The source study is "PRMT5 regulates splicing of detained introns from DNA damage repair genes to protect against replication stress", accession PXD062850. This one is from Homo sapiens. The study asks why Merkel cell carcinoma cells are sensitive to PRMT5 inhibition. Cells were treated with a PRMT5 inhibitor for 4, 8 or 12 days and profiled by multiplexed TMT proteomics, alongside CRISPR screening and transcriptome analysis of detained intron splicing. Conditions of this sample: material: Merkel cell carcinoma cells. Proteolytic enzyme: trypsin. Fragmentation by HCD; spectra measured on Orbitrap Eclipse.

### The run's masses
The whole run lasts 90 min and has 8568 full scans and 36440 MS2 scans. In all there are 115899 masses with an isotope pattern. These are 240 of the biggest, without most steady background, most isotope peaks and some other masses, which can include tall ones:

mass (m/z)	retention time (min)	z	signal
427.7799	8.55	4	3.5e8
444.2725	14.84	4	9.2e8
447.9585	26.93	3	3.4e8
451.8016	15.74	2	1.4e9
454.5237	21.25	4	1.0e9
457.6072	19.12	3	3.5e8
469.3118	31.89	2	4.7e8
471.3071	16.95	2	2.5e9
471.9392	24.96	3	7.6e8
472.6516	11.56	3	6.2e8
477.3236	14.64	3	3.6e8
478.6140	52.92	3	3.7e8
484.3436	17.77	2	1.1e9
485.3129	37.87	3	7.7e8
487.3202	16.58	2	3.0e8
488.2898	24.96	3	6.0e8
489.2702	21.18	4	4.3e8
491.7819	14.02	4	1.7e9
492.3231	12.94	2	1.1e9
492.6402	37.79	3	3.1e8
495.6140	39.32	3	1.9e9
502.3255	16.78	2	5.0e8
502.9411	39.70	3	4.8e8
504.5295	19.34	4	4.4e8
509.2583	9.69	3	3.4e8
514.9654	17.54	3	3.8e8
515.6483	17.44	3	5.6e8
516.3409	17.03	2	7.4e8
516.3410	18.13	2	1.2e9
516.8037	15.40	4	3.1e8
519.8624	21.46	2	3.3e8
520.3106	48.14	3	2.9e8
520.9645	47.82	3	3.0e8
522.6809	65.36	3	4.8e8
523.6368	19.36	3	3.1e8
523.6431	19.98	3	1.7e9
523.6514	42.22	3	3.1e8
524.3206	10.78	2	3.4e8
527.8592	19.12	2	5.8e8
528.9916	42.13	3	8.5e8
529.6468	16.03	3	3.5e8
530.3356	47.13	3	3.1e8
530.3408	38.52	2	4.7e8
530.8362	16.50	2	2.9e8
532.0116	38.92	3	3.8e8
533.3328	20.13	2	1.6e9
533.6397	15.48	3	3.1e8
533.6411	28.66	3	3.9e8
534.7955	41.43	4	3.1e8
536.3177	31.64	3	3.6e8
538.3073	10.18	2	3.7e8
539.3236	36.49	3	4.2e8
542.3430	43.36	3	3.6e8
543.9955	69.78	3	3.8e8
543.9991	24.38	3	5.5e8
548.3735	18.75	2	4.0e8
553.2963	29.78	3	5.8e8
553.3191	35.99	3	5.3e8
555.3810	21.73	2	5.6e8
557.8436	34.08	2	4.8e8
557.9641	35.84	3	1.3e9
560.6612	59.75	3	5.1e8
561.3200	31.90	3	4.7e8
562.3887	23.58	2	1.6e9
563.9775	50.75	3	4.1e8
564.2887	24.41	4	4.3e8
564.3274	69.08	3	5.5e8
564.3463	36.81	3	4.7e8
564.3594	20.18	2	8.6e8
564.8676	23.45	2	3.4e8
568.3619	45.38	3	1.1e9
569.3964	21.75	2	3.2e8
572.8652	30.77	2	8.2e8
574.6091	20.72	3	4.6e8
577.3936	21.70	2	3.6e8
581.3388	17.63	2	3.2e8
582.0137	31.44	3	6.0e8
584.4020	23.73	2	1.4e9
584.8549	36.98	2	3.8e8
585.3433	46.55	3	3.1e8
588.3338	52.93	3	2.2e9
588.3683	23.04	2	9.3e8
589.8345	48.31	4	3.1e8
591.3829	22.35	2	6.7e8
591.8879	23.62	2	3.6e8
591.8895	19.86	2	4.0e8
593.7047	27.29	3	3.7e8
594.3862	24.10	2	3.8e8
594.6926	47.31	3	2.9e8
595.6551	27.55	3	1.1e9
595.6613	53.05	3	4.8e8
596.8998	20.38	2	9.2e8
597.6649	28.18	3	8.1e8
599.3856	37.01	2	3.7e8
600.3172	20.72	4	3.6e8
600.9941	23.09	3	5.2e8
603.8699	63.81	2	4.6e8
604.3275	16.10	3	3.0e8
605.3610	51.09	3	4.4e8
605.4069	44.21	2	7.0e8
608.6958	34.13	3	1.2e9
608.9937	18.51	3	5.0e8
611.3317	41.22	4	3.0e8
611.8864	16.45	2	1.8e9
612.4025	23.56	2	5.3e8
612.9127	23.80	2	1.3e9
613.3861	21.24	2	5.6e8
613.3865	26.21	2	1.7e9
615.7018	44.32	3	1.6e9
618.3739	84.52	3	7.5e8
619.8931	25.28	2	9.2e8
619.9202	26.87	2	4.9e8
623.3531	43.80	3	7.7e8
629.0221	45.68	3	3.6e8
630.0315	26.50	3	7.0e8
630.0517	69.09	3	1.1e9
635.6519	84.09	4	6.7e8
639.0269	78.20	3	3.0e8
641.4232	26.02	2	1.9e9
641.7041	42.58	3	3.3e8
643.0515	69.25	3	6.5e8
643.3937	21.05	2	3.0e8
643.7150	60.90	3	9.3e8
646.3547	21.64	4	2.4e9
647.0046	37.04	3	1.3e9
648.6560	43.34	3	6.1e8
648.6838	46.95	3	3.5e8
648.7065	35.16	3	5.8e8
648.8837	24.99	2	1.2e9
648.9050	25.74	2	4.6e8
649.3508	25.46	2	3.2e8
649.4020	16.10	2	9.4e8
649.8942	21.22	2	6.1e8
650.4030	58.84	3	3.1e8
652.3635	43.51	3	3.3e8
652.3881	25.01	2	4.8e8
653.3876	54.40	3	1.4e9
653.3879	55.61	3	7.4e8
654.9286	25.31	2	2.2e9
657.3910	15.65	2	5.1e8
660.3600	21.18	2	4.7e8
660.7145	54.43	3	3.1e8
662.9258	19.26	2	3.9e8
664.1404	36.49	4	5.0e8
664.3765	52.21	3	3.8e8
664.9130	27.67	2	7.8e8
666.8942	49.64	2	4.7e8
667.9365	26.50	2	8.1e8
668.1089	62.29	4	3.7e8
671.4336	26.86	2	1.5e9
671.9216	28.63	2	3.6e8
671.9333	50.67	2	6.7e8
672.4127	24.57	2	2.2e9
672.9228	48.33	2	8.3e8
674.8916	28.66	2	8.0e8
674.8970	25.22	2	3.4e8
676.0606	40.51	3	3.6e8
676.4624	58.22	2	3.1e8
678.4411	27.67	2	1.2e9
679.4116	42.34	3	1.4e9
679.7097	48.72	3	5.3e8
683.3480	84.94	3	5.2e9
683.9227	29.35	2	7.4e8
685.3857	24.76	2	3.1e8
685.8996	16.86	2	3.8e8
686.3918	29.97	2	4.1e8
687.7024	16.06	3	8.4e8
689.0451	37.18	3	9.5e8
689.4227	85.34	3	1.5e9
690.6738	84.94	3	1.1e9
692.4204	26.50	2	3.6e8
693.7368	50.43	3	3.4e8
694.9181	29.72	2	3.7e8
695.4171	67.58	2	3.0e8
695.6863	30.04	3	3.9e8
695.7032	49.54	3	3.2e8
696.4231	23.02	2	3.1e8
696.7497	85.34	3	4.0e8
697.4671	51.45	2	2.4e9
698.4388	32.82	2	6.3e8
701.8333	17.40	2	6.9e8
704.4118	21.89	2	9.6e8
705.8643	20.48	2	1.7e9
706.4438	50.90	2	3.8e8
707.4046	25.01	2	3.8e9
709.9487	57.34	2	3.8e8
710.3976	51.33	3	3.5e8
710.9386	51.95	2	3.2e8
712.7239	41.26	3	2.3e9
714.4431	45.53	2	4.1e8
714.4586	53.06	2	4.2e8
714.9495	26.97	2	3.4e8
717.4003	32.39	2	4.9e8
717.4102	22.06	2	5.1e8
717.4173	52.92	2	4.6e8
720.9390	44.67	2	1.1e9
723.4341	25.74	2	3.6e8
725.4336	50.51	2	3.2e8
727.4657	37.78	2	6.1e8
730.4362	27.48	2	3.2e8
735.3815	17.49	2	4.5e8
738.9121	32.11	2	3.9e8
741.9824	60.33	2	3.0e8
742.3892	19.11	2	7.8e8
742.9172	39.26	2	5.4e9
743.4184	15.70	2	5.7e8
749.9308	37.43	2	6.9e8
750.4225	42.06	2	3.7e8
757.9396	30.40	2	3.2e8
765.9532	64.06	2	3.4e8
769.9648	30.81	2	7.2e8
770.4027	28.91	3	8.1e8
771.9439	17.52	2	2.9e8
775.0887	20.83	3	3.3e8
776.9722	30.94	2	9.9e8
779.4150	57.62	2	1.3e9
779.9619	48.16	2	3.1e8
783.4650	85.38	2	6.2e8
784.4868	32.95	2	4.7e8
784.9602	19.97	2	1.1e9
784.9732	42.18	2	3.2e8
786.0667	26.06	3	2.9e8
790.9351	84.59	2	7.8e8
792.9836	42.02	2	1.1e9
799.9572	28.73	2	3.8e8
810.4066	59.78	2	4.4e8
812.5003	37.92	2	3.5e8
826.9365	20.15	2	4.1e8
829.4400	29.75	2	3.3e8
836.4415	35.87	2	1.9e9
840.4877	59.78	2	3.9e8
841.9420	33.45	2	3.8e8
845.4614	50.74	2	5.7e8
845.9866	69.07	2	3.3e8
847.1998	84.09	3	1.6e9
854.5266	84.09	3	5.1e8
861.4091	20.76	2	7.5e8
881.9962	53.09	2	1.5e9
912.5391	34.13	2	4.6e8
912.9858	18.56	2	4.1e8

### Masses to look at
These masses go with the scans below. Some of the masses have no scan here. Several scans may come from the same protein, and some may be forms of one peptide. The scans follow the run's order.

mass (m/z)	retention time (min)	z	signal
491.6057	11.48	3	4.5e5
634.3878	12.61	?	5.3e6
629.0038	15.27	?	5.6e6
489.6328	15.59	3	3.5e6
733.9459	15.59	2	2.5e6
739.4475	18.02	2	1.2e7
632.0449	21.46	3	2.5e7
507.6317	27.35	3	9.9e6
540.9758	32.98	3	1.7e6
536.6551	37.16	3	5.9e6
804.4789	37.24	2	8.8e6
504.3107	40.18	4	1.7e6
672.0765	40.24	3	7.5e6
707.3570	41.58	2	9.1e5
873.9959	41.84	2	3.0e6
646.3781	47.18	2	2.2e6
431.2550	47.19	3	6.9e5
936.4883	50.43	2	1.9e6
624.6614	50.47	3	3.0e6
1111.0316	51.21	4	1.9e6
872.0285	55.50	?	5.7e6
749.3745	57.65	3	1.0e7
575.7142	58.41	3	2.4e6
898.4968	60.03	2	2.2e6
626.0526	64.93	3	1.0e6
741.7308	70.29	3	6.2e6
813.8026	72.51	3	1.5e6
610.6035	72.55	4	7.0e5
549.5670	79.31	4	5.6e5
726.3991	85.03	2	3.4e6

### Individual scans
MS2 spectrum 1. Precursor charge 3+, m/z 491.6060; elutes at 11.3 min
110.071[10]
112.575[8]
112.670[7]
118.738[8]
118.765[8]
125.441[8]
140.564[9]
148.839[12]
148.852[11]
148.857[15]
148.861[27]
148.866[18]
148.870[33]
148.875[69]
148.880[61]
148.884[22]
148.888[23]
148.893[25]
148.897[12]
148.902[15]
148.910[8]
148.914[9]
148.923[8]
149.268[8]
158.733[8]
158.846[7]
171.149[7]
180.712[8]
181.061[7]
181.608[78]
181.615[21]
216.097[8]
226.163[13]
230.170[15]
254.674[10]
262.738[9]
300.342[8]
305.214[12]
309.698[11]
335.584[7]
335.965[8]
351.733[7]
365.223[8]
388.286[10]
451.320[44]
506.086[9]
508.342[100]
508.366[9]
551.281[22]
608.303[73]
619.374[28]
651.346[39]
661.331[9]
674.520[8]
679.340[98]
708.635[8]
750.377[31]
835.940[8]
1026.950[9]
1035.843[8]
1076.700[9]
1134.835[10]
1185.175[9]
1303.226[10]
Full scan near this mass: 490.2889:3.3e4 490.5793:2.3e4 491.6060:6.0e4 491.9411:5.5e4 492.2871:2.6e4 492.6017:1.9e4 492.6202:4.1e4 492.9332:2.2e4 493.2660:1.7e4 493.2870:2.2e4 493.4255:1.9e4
Suggested sequence: [TMTpro]-MDGAASQGK[TMTpro]
Confidence: 98%
Protein: GTP-binding protein Rheb (RHEB, Q15382)
Assignments:
451.320	y1+
226.163	y1++
508.342	y2+
254.674	y2++
551.281	b2+
608.303	b3+
679.340	b4+
750.377	b5+
619.374	y3-NH3+
661.331	b4-H2O+
651.346	a4+
305.214	tag ion

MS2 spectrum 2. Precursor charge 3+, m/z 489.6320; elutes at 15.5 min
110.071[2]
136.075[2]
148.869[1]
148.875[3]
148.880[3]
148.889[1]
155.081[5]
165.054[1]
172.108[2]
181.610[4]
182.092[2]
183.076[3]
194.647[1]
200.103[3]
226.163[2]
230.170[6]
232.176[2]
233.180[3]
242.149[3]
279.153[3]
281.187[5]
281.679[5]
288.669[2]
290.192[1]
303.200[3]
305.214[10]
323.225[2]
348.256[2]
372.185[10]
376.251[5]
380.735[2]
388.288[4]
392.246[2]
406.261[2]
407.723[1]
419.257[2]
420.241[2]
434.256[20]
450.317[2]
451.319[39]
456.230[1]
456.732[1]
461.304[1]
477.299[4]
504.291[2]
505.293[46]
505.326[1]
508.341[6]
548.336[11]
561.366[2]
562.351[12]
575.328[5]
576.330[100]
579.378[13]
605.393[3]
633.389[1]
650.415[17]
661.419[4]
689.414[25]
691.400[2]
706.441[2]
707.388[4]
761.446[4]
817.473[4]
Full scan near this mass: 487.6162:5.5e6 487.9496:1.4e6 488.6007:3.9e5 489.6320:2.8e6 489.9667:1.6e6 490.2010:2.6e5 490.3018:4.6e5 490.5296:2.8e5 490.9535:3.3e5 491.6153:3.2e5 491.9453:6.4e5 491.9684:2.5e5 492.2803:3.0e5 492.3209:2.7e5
Suggested sequence: [TMTpro]-EAALQAQK[TMTpro]
Confidence: 99%
Protein: Serine/threonine-protein kinase SMG1 (SMG1, Q96Q15)
Assignments:
451.319	y1+
226.163	y1++
579.378	y2+
290.192	y2++
650.415	y3+
434.256	b1+
505.293	b2+
576.330	b3+
689.414	b4+
817.473	b5+
561.366	y2-H2O+
562.351	y2-NH3+
281.679	y2-NH3++
633.389	y3-NH3+
761.446	y4-NH3+
406.261	a1+
477.299	a2+
548.336	a3+
661.419	a4+
172.108	int. QA-CO
200.103	int. QA
242.149	int. LQ
305.214	tag ion

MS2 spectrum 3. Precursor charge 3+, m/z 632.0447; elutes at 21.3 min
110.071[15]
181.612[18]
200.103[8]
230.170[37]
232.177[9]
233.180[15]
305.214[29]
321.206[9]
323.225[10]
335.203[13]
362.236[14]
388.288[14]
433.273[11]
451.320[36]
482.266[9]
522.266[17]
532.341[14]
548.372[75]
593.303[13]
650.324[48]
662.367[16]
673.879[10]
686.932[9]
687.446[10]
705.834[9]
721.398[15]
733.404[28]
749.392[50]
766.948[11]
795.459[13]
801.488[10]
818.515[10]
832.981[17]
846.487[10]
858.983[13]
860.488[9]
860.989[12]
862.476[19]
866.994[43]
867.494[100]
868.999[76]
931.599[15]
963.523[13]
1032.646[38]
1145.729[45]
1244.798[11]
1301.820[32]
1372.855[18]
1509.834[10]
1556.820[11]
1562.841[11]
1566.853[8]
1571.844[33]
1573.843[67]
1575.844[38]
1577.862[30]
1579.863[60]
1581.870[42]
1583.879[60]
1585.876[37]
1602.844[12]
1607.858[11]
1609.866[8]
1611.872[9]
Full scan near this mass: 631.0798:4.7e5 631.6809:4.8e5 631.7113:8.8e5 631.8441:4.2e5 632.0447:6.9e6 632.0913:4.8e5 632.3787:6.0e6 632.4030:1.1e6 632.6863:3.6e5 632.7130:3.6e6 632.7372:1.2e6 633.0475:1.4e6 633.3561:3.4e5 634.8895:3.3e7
Suggested sequence: unidentified

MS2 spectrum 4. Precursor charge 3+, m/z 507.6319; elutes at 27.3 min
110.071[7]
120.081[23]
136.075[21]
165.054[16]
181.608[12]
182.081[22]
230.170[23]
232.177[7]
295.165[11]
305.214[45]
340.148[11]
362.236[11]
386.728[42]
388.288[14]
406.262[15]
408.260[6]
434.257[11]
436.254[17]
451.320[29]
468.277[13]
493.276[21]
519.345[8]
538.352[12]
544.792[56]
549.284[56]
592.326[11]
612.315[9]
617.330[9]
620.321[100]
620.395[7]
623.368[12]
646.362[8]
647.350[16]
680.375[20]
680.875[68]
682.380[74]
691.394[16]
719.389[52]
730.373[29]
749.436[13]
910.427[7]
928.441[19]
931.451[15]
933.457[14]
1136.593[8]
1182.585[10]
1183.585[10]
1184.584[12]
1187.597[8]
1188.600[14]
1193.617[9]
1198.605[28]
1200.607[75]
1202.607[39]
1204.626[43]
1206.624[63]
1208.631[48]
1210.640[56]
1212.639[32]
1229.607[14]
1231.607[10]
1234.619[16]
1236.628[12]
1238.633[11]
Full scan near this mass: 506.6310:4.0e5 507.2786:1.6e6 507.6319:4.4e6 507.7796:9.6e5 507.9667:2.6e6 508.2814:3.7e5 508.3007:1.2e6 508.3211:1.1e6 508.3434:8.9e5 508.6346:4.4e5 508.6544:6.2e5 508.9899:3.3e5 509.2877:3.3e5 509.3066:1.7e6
Suggested sequence: [TMTpro]-TITELGEK[TMTpro] with a sodium ion in place of a proton (+21.982 Da) (unlocalised)
Confidence: 40%
Protein: Dihydrolipoyllysine-residue succinyltransferase component of 2-oxoglutarate dehydrogenase complex, mitochondrial (DLST, P36957), if the peptide is right
Assignments:
451.320	y1+
386.728	y4++
406.262	b1+
519.345	b2+
620.395	b3+
749.436	b4+
305.214	tag ion

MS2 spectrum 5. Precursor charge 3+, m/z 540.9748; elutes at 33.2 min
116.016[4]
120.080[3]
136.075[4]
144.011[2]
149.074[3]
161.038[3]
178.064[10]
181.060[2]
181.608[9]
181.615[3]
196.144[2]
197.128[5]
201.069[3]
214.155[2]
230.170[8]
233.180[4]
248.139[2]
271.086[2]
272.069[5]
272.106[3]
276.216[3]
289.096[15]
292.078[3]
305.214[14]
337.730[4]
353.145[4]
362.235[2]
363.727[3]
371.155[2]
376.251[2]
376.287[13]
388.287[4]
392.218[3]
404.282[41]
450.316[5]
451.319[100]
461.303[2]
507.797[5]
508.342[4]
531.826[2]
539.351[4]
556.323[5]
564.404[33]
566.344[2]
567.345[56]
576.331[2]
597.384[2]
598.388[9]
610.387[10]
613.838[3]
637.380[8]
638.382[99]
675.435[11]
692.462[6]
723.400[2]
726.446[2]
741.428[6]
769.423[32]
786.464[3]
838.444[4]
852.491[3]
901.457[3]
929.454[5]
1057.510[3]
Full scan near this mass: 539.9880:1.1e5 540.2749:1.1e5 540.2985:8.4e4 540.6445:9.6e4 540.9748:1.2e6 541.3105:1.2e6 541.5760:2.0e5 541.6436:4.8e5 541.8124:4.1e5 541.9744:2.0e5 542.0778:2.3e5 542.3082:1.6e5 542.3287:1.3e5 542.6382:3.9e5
Suggested sequence: [TMTpro]-VYAMC[Carbamidomethyl]QIK[TMTpro]
Confidence: 99%
Protein: Protein transport protein Sec24B (SEC24B, O95487)
Assignments:
451.319	y1+
564.404	y2+
692.462	y3+
852.491	y4+
404.282	b1+
567.345	b2+
638.382	b3+
769.423	b4+
929.454	b5+
1057.510	b6+
675.435	y3-NH3+
376.287	a1+
539.351	a2+
610.387	a3+
741.428	a4+
901.457	a5+
289.096	int. C[Carbamidomethyl]Q
292.078	int. MC[Carbamidomethyl]
136.075	imm(Y)
305.214	tag ion

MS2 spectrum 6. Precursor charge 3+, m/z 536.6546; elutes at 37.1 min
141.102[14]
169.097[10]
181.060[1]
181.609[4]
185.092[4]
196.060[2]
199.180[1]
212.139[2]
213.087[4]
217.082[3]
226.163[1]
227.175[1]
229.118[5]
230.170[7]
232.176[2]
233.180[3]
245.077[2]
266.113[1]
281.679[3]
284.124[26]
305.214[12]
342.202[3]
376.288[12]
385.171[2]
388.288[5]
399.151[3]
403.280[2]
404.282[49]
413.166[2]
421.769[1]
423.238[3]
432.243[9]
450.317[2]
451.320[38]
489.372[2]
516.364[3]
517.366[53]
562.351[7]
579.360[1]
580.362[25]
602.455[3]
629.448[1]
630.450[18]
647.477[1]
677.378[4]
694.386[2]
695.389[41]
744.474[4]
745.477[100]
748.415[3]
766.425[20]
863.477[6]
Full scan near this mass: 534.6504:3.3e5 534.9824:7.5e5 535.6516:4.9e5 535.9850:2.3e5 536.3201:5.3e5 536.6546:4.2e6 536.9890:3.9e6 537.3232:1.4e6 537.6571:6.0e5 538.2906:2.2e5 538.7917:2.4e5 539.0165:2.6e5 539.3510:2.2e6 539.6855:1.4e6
Suggested sequence: [TMTpro]-VLLDPADEK[TMTpro]
Confidence: 99%
Protein: RNA polymerase II-associated factor 1 homolog (PAF1, Q8N7H5)
Assignments:
451.320	y1+
226.163	y1++
580.362	y2+
695.389	y3+
766.425	y4+
863.477	y5+
432.243	y5++
404.282	b1+
517.366	b2+
630.450	b3+
745.477	b4+
562.351	y2-H2O+
281.679	y2-H2O++
677.378	y3-H2O+
748.415	y4-H2O+
423.238	y5-H2O++
376.288	a1+
489.372	a2+
602.455	a3+
141.102	int. PA-CO
169.097	int. PA
185.092	int. DP-CO
199.180	int. LL-CO
213.087	int. DP
217.082	int. DE-CO
227.175	int. LL
229.118	int. LD
245.077	int. DE
284.124	int. DPA
342.202	int. LLD
399.151	int. DPAD
413.166	int. PADE
305.214	tag ion

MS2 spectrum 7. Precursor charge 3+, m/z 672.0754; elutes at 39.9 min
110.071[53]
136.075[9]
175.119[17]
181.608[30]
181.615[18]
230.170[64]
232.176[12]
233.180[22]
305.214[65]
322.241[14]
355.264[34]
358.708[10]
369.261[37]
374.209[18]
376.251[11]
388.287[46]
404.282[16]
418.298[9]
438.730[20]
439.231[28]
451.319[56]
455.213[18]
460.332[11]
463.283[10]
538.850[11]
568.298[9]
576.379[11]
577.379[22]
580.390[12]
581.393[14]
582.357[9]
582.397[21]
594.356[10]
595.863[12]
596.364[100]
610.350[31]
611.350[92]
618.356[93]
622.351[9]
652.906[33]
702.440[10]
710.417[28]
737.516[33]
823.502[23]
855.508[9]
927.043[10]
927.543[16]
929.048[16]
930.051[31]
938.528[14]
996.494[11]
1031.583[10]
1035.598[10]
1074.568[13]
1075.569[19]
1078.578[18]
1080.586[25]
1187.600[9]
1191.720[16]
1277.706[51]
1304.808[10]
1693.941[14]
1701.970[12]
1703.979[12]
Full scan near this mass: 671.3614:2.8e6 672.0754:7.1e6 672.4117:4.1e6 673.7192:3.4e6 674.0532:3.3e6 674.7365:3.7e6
Suggested sequence: [TMTpro]-K[TMTpro]PLEDLVC[Carbamidomethyl]K[TMTpro]
Confidence: 99%
Protein: E3 ubiquitin-protein ligase listerin (LTN1, O94822)
Assignments:
451.319	y1+
611.350	y2+
710.417	y3+
823.502	y4+
938.528	y5+
1277.706	y8+
737.516	b1+
369.261	b1++
538.850	b4++
1191.720	b5+
596.364	b5++
1304.808	b6+
652.906	b6++
702.440	b7++
455.213	int. PLED
568.298	int. PLEDL
305.214	tag ion

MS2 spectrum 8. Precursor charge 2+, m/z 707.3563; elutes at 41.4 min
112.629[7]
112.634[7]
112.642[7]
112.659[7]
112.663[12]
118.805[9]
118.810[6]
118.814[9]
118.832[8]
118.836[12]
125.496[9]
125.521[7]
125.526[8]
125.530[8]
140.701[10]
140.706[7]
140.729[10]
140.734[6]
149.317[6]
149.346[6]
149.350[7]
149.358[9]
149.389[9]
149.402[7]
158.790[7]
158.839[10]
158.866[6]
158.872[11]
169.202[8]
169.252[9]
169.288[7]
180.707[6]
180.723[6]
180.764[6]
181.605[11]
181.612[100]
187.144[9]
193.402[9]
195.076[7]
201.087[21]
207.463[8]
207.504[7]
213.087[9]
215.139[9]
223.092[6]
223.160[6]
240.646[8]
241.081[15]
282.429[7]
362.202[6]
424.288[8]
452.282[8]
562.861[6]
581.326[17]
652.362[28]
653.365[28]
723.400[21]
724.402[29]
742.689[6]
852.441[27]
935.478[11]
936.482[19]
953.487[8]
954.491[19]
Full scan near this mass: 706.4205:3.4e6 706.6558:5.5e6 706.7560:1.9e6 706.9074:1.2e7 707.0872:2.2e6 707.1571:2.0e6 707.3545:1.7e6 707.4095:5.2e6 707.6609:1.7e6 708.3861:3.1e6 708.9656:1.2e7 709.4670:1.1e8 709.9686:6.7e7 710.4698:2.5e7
Suggested sequence: [TMTpro]-FEAAETLEEA
Confidence: 99%
Protein: Kinesin light chain 1 (KLC1, Q07866)
Assignments:
452.282	b1+
581.326	b2+
652.362	b3+
723.400	b4+
852.441	b5+
953.487	b6+
201.087	y2-H2O+
935.478	b6-H2O+
424.288	a1+

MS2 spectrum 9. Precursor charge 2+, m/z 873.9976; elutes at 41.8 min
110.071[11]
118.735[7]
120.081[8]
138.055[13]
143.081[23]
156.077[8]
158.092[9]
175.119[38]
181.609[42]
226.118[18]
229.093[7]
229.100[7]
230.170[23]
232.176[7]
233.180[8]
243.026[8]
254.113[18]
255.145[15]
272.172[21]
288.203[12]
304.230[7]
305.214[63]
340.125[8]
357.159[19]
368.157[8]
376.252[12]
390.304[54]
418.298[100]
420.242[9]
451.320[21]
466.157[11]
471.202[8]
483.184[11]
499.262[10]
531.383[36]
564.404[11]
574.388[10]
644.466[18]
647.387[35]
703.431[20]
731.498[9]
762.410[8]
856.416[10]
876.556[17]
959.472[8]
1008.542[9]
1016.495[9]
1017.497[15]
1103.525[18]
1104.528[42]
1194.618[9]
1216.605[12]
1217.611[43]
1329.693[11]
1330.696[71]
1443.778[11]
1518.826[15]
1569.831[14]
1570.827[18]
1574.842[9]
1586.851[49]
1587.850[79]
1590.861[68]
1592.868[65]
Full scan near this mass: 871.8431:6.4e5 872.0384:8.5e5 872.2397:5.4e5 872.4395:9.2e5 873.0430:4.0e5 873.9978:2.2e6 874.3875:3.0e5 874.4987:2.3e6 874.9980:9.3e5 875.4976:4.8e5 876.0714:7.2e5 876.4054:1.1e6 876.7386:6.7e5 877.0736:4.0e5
Suggested sequence: [TMTpro]-IILSGSPMQNNLR
Confidence: 99%
Protein: DNA excision repair protein ERCC-6 (ERCC6, Q03468)
Assignments:
175.119	y1+
288.203	y2+
959.472	y8+
1016.495	y9+
1103.525	y10+
1216.605	y11+
1329.693	y12+
418.298	b1+
531.383	b2+
644.466	b3+
731.498	b4+
158.092	y1-NH3+
499.262	y4-NH3+
390.304	a1+
357.159	int. PMQ
471.202	int. PMQN
305.214	tag ion

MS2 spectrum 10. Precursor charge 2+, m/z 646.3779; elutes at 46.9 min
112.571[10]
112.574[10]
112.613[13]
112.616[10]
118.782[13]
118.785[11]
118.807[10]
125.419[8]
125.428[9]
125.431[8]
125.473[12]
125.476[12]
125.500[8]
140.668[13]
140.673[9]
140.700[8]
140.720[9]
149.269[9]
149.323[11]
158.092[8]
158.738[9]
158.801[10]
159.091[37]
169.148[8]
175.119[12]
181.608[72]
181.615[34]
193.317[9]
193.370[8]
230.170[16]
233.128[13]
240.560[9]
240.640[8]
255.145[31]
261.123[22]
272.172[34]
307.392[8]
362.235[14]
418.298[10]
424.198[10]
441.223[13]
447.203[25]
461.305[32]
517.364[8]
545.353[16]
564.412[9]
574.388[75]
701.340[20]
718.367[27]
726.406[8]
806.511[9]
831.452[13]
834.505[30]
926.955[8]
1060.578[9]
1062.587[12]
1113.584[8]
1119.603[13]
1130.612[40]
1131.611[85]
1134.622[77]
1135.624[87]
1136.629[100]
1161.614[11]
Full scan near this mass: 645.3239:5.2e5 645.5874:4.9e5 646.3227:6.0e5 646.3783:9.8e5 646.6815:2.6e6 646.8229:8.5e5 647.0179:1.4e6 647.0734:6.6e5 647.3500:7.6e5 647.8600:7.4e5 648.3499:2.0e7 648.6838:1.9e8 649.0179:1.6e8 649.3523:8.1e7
Suggested sequence: [TMTpro]-GVLPYWPR
Confidence: 99%
Protein: E3 ubiquitin-protein ligase listerin (LTN1, O94822)
Assignments:
175.119	y1+
272.172	y2+
718.367	y5+
831.452	y6+
362.235	b1+
461.305	b2+
574.388	b3+
834.505	b5+
158.092	y1-NH3+
255.145	y2-NH3+
441.223	y3-NH3+
701.340	y5-NH3+
806.511	a5+
447.203	int. PYW
159.091	imm(W)

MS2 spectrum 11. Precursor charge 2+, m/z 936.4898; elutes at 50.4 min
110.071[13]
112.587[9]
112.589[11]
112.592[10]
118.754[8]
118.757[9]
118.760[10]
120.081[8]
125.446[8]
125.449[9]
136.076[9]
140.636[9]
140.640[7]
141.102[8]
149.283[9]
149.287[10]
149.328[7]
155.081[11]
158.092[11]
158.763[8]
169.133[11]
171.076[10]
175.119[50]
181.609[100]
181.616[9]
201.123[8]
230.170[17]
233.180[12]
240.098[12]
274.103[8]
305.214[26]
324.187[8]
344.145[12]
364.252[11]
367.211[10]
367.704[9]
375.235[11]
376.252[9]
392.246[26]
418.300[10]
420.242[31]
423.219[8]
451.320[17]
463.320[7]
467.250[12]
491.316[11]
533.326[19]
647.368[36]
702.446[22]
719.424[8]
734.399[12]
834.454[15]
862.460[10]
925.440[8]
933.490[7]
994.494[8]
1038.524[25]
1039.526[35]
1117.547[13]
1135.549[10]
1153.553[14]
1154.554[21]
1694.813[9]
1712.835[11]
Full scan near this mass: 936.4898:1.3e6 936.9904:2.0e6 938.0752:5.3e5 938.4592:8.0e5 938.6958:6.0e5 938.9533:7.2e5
Suggested sequence: [TMTpro]-SVLDDLTSC[Carbamidomethyl]TTSLR
Confidence: 99%
Protein: DNA excision repair protein ERCC-6 (ERCC6, Q03468)
Assignments:
175.119	y1+
375.235	y3+
925.440	y8+
1038.524	y9+
1153.553	y10+
392.246	b1+
491.316	b2+
719.424	b4+
834.454	b5+
158.092	y1-NH3+
1135.549	y10-H2O+
364.252	a1+
463.320	a2+
344.145	int. LDD
305.214	tag ion
1154.554	y10+ 13C

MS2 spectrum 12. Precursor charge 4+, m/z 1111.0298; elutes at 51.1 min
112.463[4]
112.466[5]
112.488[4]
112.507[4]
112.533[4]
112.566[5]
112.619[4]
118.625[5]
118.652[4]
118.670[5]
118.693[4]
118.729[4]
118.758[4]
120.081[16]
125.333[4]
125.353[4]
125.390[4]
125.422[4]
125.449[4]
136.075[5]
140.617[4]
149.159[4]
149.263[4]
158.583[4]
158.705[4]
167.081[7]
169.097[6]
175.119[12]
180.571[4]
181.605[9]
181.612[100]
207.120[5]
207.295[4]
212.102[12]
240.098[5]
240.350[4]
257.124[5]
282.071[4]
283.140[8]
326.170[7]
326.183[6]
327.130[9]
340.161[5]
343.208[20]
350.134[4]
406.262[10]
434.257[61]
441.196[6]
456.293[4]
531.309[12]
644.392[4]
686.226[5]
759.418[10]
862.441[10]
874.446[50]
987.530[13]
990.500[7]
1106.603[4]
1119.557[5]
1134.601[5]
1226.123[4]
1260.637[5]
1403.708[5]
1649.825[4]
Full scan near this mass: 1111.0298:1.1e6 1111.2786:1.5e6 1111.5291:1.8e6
Suggested sequence: [TMTpro]-EPLDDLFPNDEDDPGQGIQQQHSSAAAAAQQGGYEIPAR selected as M+1
Confidence: 85%
Protein: Kinesin light chain 1 (KLC1, Q07866)
Assignments:
175.119	y1+
343.208	y3+
456.293	y4+
862.441	y8+
990.500	y9+
1260.637	y12+
434.257	b1+
531.309	b2+
644.392	b3+
759.418	b4+
874.446	b5+
987.530	b6+
1134.601	b7+
326.183	y3-NH3+
406.262	a1+
1106.603	a7+
169.097	int. PA
212.102	int. PN
257.124	int. QQ
283.140	int. PGQ
326.170	int. PLD
327.130	int. PND
340.161	int. PGQG
350.134	int. GYE
441.196	int. PLDD
686.226	int. PNDEDD
120.081	imm(F)
136.075	imm(Y)

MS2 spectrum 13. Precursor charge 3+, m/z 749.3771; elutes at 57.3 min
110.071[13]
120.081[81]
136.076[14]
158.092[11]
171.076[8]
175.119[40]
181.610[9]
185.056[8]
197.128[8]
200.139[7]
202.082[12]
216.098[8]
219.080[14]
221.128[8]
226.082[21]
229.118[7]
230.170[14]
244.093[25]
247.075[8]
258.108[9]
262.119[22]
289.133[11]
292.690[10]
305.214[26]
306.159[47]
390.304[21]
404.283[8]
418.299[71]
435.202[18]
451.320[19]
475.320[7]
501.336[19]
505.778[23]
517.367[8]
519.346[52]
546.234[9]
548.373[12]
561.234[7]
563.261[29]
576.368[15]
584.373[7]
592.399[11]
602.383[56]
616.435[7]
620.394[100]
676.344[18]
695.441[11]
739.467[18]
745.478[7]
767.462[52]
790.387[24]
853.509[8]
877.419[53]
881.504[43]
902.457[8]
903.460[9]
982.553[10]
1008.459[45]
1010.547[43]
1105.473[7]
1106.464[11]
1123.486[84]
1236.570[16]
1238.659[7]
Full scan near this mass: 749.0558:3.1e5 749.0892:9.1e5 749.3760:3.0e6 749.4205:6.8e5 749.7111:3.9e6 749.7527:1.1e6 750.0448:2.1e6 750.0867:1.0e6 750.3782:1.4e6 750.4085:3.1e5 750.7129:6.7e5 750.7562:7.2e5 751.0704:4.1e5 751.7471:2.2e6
Suggested sequence: [TMTpro]-LTTFNEIDMSNIQEMR
Confidence: 99%
Protein: Dihydrolipoyllysine-residue succinyltransferase component of 2-oxoglutarate dehydrogenase complex, mitochondrial (DLST, P36957)
Assignments:
175.119	y1+
306.159	y2+
435.202	y3+
563.261	y4+
676.344	y5+
790.387	y6+
877.419	y7+
1008.459	y8+
1123.486	y9+
1236.570	y10+
418.299	b1+
519.346	b2+
620.394	b3+
767.462	b4+
881.504	b5+
1010.547	b6+
1238.659	b8+
158.092	y1-NH3+
289.133	y2-NH3+
546.234	y4-NH3+
1105.473	y9-H2O+
1106.464	y9-NH3+
501.336	b2-H2O+
602.383	b3-H2O+
390.304	a1+
592.399	a3+
739.467	a4+
853.509	a5+
982.553	a6+
202.082	int. SN
216.098	int. NE-CO
219.080	int. MS
226.082	int. NE-H2O
229.118	int. ID
244.093	int. NE
247.075	int. DM
258.108	int. QE
262.119	int. FN
120.081	imm(F)
305.214	tag ion

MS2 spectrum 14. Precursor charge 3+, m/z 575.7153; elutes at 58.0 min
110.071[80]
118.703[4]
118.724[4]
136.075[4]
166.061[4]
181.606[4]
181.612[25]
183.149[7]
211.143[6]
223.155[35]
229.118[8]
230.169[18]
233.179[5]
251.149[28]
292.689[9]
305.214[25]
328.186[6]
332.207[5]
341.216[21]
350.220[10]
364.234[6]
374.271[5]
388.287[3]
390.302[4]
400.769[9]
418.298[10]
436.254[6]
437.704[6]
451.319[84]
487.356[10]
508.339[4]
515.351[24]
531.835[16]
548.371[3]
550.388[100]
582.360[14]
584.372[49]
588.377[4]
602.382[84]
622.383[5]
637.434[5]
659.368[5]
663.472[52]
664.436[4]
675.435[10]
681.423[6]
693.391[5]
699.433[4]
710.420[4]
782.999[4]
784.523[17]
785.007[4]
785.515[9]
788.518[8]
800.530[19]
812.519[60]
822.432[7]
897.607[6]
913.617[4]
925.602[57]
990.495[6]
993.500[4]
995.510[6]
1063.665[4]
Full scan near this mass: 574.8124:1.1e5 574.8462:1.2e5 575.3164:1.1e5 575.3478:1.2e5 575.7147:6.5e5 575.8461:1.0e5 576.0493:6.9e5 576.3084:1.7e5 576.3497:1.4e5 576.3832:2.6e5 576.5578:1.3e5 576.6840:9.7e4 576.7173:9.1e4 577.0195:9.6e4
Suggested sequence: [TMTpro]-PLSPILHIVK[TMTpro]
Confidence: 99%
Protein: Protein transport protein Sec24B (SEC24B, O95487)
Assignments:
451.319	y1+
550.388	y2+
663.472	y3+
800.530	y4+
400.769	y4++
913.617	y5+
515.351	b2+
602.382	b3+
699.433	b4+
812.519	b5+
925.602	b6+
531.835	b7++
588.377	b8++
584.372	b3-H2O+
681.423	b4-H2O+
374.271	a1+
487.356	a2+
784.523	a5+
897.607	a6+
183.149	int. PI-CO
211.143	int. PI
223.155	int. LH-CO
251.149	int. LH
350.220	int. HIV
364.234	int. ILH
110.071	imm(H)
305.214	tag ion

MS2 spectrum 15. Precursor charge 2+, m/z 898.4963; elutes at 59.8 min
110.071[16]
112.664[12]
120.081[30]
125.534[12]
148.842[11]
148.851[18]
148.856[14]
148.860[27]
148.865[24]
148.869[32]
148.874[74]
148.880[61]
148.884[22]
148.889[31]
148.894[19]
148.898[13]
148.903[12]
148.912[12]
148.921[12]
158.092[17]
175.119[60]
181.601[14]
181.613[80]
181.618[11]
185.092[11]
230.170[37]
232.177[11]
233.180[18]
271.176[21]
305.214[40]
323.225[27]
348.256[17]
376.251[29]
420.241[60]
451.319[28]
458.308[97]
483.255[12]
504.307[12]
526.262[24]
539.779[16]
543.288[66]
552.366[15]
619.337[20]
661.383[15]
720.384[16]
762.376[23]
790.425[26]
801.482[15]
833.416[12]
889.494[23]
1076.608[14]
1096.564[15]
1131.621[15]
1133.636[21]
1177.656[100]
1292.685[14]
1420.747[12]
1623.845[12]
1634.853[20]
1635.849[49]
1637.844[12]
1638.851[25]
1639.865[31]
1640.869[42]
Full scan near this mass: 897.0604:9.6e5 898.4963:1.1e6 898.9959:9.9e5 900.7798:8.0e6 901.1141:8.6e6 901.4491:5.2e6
Suggested sequence: [TMTpro]-AQDTFQTIEGIIR
Confidence: 99%
Protein: Serine/threonine-protein kinase SMG1 (SMG1, Q96Q15)
Assignments:
175.119	y1+
458.308	y4+
801.482	y7+
1076.608	y9+
1177.656	y10+
1292.685	y11+
1420.747	y12+
376.251	b1+
504.307	b2+
619.337	b3+
720.384	b4+
1096.564	b7+
158.092	y1-NH3+
271.176	y2-NH3+
348.256	a1+
889.494	precursor-H2O++
120.081	imm(F)
305.214	tag ion

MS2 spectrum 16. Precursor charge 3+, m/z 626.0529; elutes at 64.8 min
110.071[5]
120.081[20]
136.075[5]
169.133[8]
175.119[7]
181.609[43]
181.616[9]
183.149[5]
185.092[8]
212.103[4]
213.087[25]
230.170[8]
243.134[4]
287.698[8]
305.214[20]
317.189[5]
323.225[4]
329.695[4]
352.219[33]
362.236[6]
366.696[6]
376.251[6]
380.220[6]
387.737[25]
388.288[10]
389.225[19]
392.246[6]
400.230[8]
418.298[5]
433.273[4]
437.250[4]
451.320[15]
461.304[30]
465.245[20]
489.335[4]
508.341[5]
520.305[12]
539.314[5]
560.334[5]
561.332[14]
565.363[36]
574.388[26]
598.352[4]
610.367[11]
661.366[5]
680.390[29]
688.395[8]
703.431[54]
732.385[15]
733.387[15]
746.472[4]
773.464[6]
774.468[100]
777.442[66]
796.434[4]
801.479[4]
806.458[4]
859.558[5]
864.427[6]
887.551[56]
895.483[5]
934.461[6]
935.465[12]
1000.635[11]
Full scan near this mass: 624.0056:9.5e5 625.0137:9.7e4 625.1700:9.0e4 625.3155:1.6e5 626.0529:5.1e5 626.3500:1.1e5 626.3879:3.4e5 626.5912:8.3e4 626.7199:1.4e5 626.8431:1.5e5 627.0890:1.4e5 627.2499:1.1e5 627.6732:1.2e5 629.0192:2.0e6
Suggested sequence: [TMTpro]-GVIEALLVPDGGK[TMTpro]
Confidence: 99%
Protein: Dihydrolipoyllysine-residue succinyltransferase component of 2-oxoglutarate dehydrogenase complex, mitochondrial (DLST, P36957)
Assignments:
451.320	y1+
508.341	y2+
565.363	y3+
680.390	y4+
777.442	y5+
389.225	y5++
362.236	b1+
461.304	b2+
574.388	b3+
703.431	b4+
774.468	b5+
887.551	b6+
1000.635	b7+
380.220	y5-H2O++
746.472	a5+
859.558	a6+
185.092	int. PD-CO
213.087	int. PD
243.134	int. IE
305.214	tag ion

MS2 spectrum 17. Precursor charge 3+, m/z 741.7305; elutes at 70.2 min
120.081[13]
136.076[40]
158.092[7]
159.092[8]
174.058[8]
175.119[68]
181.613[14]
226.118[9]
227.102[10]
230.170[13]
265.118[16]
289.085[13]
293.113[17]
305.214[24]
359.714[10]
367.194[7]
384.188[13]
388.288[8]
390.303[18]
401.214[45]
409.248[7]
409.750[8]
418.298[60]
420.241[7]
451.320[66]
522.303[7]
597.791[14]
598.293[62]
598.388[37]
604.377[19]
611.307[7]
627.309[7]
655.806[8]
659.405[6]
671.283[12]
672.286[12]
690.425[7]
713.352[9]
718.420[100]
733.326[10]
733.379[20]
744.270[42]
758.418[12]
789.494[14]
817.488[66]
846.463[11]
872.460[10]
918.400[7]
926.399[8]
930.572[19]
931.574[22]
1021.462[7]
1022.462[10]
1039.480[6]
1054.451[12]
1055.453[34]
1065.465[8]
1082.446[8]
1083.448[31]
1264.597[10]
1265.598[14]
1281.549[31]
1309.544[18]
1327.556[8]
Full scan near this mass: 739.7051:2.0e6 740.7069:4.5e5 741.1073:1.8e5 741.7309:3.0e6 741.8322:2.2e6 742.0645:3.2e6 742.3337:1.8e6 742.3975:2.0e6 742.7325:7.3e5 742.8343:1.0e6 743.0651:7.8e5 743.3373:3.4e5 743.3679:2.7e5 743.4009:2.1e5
Suggested sequence: [TMTpro]-IWNVIYEENC[Carbamidomethyl]FK[TMTpro]
Confidence: 99%
Protein: ERO1-like protein alpha (ERO1A, Q96HE7)
Assignments:
451.320	y1+
598.388	y2+
758.418	y3+
872.460	y4+
418.298	b1+
604.377	b2+
718.420	b3+
817.488	b4+
930.572	b5+
390.303	a1+
690.425	a3+
789.494	a4+
120.081	imm(F)
136.076	imm(Y)
159.092	imm(W)
305.214	tag ion
931.574	b5+ 13C

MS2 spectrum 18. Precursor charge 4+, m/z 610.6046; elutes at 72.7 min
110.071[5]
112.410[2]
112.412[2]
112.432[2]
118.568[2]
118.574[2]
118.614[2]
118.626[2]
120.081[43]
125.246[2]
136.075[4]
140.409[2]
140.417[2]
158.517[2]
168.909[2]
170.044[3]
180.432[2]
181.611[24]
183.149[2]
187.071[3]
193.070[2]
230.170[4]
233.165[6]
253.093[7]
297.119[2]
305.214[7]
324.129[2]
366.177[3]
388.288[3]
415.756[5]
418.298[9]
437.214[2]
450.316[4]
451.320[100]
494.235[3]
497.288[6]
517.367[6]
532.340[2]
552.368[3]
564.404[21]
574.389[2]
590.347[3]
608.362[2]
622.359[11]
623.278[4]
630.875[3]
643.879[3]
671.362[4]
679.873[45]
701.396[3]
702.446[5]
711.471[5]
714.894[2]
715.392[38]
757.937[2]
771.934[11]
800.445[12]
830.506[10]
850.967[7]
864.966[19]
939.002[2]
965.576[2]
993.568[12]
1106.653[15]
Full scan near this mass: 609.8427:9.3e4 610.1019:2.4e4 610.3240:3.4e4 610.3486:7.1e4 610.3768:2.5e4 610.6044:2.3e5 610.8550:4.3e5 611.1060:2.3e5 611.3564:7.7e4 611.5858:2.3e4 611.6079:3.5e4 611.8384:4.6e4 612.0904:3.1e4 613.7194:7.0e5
Suggested sequence: [TMTpro]-LVGQQYLHDALGEFIK[TMTpro]
Confidence: 99%
Protein: Ras GTPase-activating protein nGAP (RASAL2, Q9UJF2)
Assignments:
451.320	y1+
564.404	y2+
711.471	y3+
418.298	b1+
517.367	b2+
574.389	b3+
702.446	b4+
830.506	b5+
993.568	b6+
1106.653	b7+
622.359	b8++
679.873	b9++
715.392	b10++
771.934	b11++
800.445	b12++
864.966	b13++
671.362	b9-NH3++
965.576	a6+
187.071	int. DA
253.093	int. HD
324.129	int. HDA
366.177	int. LHD
437.214	int. LHDA
110.071	imm(H)
120.081	imm(F)
136.075	imm(Y)
305.214	tag ion

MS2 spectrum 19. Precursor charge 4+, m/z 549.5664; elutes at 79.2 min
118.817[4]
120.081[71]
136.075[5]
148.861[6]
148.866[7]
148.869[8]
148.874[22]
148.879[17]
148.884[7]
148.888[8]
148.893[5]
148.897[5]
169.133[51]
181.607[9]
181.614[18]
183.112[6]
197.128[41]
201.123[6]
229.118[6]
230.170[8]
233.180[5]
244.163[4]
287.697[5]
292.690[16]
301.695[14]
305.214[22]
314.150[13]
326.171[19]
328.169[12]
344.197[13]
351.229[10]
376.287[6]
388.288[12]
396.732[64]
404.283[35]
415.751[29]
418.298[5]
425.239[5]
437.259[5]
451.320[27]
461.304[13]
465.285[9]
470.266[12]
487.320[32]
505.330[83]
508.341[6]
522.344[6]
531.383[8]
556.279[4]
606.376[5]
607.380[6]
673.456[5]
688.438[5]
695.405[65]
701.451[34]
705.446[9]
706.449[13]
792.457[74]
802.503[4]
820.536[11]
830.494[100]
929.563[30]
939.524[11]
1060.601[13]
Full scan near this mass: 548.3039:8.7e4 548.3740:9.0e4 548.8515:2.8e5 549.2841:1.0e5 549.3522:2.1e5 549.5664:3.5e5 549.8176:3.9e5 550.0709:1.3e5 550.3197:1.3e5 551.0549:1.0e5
Suggested sequence: [TMTpro]-VTPVEVMPVFPD[Dehydrated]FK[TMTpro]
Confidence: 90%
Protein: RNA polymerase II-associated factor 1 homolog (PAF1, Q8N7H5)
Assignments:
451.320	y1+
695.405	y3+
792.457	y4+
396.732	y4++
939.524	y5+
470.266	y5++
404.283	b1+
505.330	b2+
701.451	b4+
830.494	b5+
929.563	b6+
1060.601	b7+
487.320	b2-H2O+
376.287	a1+
673.456	a4+
802.503	a5+
169.133	int. PV-CO
197.128	int. PV
201.123	int. VE-CO
229.118	int. VE
326.171	int. PVE
328.169	int. VMP
344.197	int. PVF
425.239	int. PVEV
556.279	int. PVEVM
120.081	imm(F)
305.214	tag ion

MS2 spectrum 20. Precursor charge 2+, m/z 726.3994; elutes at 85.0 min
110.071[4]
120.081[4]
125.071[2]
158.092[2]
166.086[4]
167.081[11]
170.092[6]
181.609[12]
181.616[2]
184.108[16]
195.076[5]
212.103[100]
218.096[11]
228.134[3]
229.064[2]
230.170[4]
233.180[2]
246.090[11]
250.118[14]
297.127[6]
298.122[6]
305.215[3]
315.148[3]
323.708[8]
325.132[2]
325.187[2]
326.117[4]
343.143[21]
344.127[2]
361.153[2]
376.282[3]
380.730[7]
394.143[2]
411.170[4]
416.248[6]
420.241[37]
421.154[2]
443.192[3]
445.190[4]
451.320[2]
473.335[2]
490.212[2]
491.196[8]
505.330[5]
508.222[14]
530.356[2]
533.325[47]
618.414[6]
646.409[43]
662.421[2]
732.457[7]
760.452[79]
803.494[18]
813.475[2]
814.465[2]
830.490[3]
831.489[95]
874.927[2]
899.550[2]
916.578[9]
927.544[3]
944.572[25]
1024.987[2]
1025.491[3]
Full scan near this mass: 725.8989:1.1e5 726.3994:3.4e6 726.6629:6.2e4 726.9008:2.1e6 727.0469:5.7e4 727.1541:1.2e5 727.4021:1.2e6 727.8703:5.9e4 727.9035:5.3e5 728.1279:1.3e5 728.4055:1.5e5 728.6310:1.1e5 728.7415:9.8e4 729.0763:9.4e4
Suggested sequence: [TMTpro]-DLLNALPNMF
Confidence: 99%
Protein: Protein transport protein Sec24B (SEC24B, O95487)
Assignments:
166.086	y1+
297.127	y2+
411.170	y3+
508.222	y4+
420.241	b1+
533.325	b2+
646.409	b3+
760.452	b4+
831.489	b5+
944.572	b6+
394.143	y3-NH3+
490.212	y4-H2O+
491.196	y4-NH3+
813.475	b5-H2O+
814.465	b5-NH3+
927.544	b6-NH3+
505.330	a2+
618.414	a3+
732.457	a4+
803.494	a5+
916.578	a6+
184.108	int. PN-CO
212.103	int. PN
218.096	int. NM-CO
228.134	int. LN
246.090	int. NM
325.187	int. LPN
343.143	int. PNM
120.081	imm(F)
305.215	tag ion

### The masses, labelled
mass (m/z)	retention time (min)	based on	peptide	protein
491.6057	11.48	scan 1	[TMTpro]-MDGAASQGK[TMTpro]	RHEB
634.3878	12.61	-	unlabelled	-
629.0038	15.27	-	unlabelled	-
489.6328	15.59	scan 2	[TMTpro]-EAALQAQK[TMTpro]	SMG1
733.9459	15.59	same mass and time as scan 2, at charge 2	[TMTpro]-EAALQAQK[TMTpro]	SMG1
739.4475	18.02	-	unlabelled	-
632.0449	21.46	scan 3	unlabelled	-
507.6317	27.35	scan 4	[TMTpro]-TITELGEK[TMTpro] + a sodium ion in place of a proton (+21.982 Da) (site open) (only a guess)	DLST, if the peptide is right
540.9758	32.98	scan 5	[TMTpro]-VYAMC[Carbamidomethyl]QIK[TMTpro]	SEC24B
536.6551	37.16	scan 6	[TMTpro]-VLLDPADEK[TMTpro]	PAF1
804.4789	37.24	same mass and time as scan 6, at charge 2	[TMTpro]-VLLDPADEK[TMTpro]	PAF1
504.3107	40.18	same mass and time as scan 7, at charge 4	[TMTpro]-K[TMTpro]PLEDLVC[Carbamidomethyl]K[TMTpro]	LTN1
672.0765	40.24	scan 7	[TMTpro]-K[TMTpro]PLEDLVC[Carbamidomethyl]K[TMTpro]	LTN1
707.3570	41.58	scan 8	[TMTpro]-FEAAETLEEA	KLC1
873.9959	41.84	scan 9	[TMTpro]-IILSGSPMQNNLR	ERCC6
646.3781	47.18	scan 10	[TMTpro]-GVLPYWPR	LTN1
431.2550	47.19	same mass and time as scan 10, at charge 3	[TMTpro]-GVLPYWPR	LTN1
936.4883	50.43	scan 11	[TMTpro]-SVLDDLTSC[Carbamidomethyl]TTSLR	ERCC6
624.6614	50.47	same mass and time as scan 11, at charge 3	[TMTpro]-SVLDDLTSC[Carbamidomethyl]TTSLR	ERCC6
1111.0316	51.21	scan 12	[TMTpro]-EPLDDLFPNDEDDPGQGIQQQHSSAAAAAQQGGYEIPAR selected as M+1	KLC1
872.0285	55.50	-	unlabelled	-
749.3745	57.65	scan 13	[TMTpro]-LTTFNEIDMSNIQEMR	DLST
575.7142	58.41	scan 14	[TMTpro]-PLSPILHIVK[TMTpro]	SEC24B
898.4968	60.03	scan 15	[TMTpro]-AQDTFQTIEGIIR	SMG1
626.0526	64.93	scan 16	[TMTpro]-GVIEALLVPDGGK[TMTpro]	DLST
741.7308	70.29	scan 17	[TMTpro]-IWNVIYEENC[Carbamidomethyl]FK[TMTpro]	ERO1A
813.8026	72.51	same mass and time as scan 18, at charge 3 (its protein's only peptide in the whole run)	[TMTpro]-LVGQQYLHDALGEFIK[TMTpro]	RASAL2 (rests on one peptide)
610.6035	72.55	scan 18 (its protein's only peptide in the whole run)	[TMTpro]-LVGQQYLHDALGEFIK[TMTpro]	RASAL2 (rests on one peptide)
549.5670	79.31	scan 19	[TMTpro]-VTPVEVMPVFPD[Dehydrated]FK[TMTpro]	PAF1
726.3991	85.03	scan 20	[TMTpro]-DLLNALPNMF	SEC24B

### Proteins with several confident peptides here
- Scans 2 and 15: 2 peptides of Serine/threonine-protein kinase SMG1 (SMG1, Q96Q15). These scans cover residues 936-948 and 2225-2232 of its 3661 residues.
- Scans 5, 14 and 20: 3 peptides of Protein transport protein Sec24B (SEC24B, O95487). These scans cover residues 771-780, 1099-1106 and 1222-1231 of its 1268 residues.
- Scans 6 and 19: 2 peptides of RNA polymerase II-associated factor 1 homolog (PAF1, Q8N7H5). These scans cover residues 98-106 and 199-212 of its 531 residues.
- Scans 7 and 10: 2 peptides of E3 ubiquitin-protein ligase listerin (LTN1, O94822). These scans cover residues 101-108 and 588-596 of its 1766 residues.
- Scans 8 and 12: 2 peptides of Kinesin light chain 1 (KLC1, Q07866). These scans cover residues 174-212 and 480-489 of its 573 residues.
- Scans 9 and 11: 2 peptides of DNA excision repair protein ERCC-6 (ERCC6, Q03468). These scans cover residues 135-148 and 671-683 of its 1493 residues.
- Scans 13 and 16: 2 peptides of Dihydrolipoyllysine-residue succinyltransferase component of 2-oxoglutarate dehydrogenase complex, mitochondrial (DLST, P36957). These scans cover residues 121-133 and 248-263 of its 453 residues. Scan 4 may belong here too.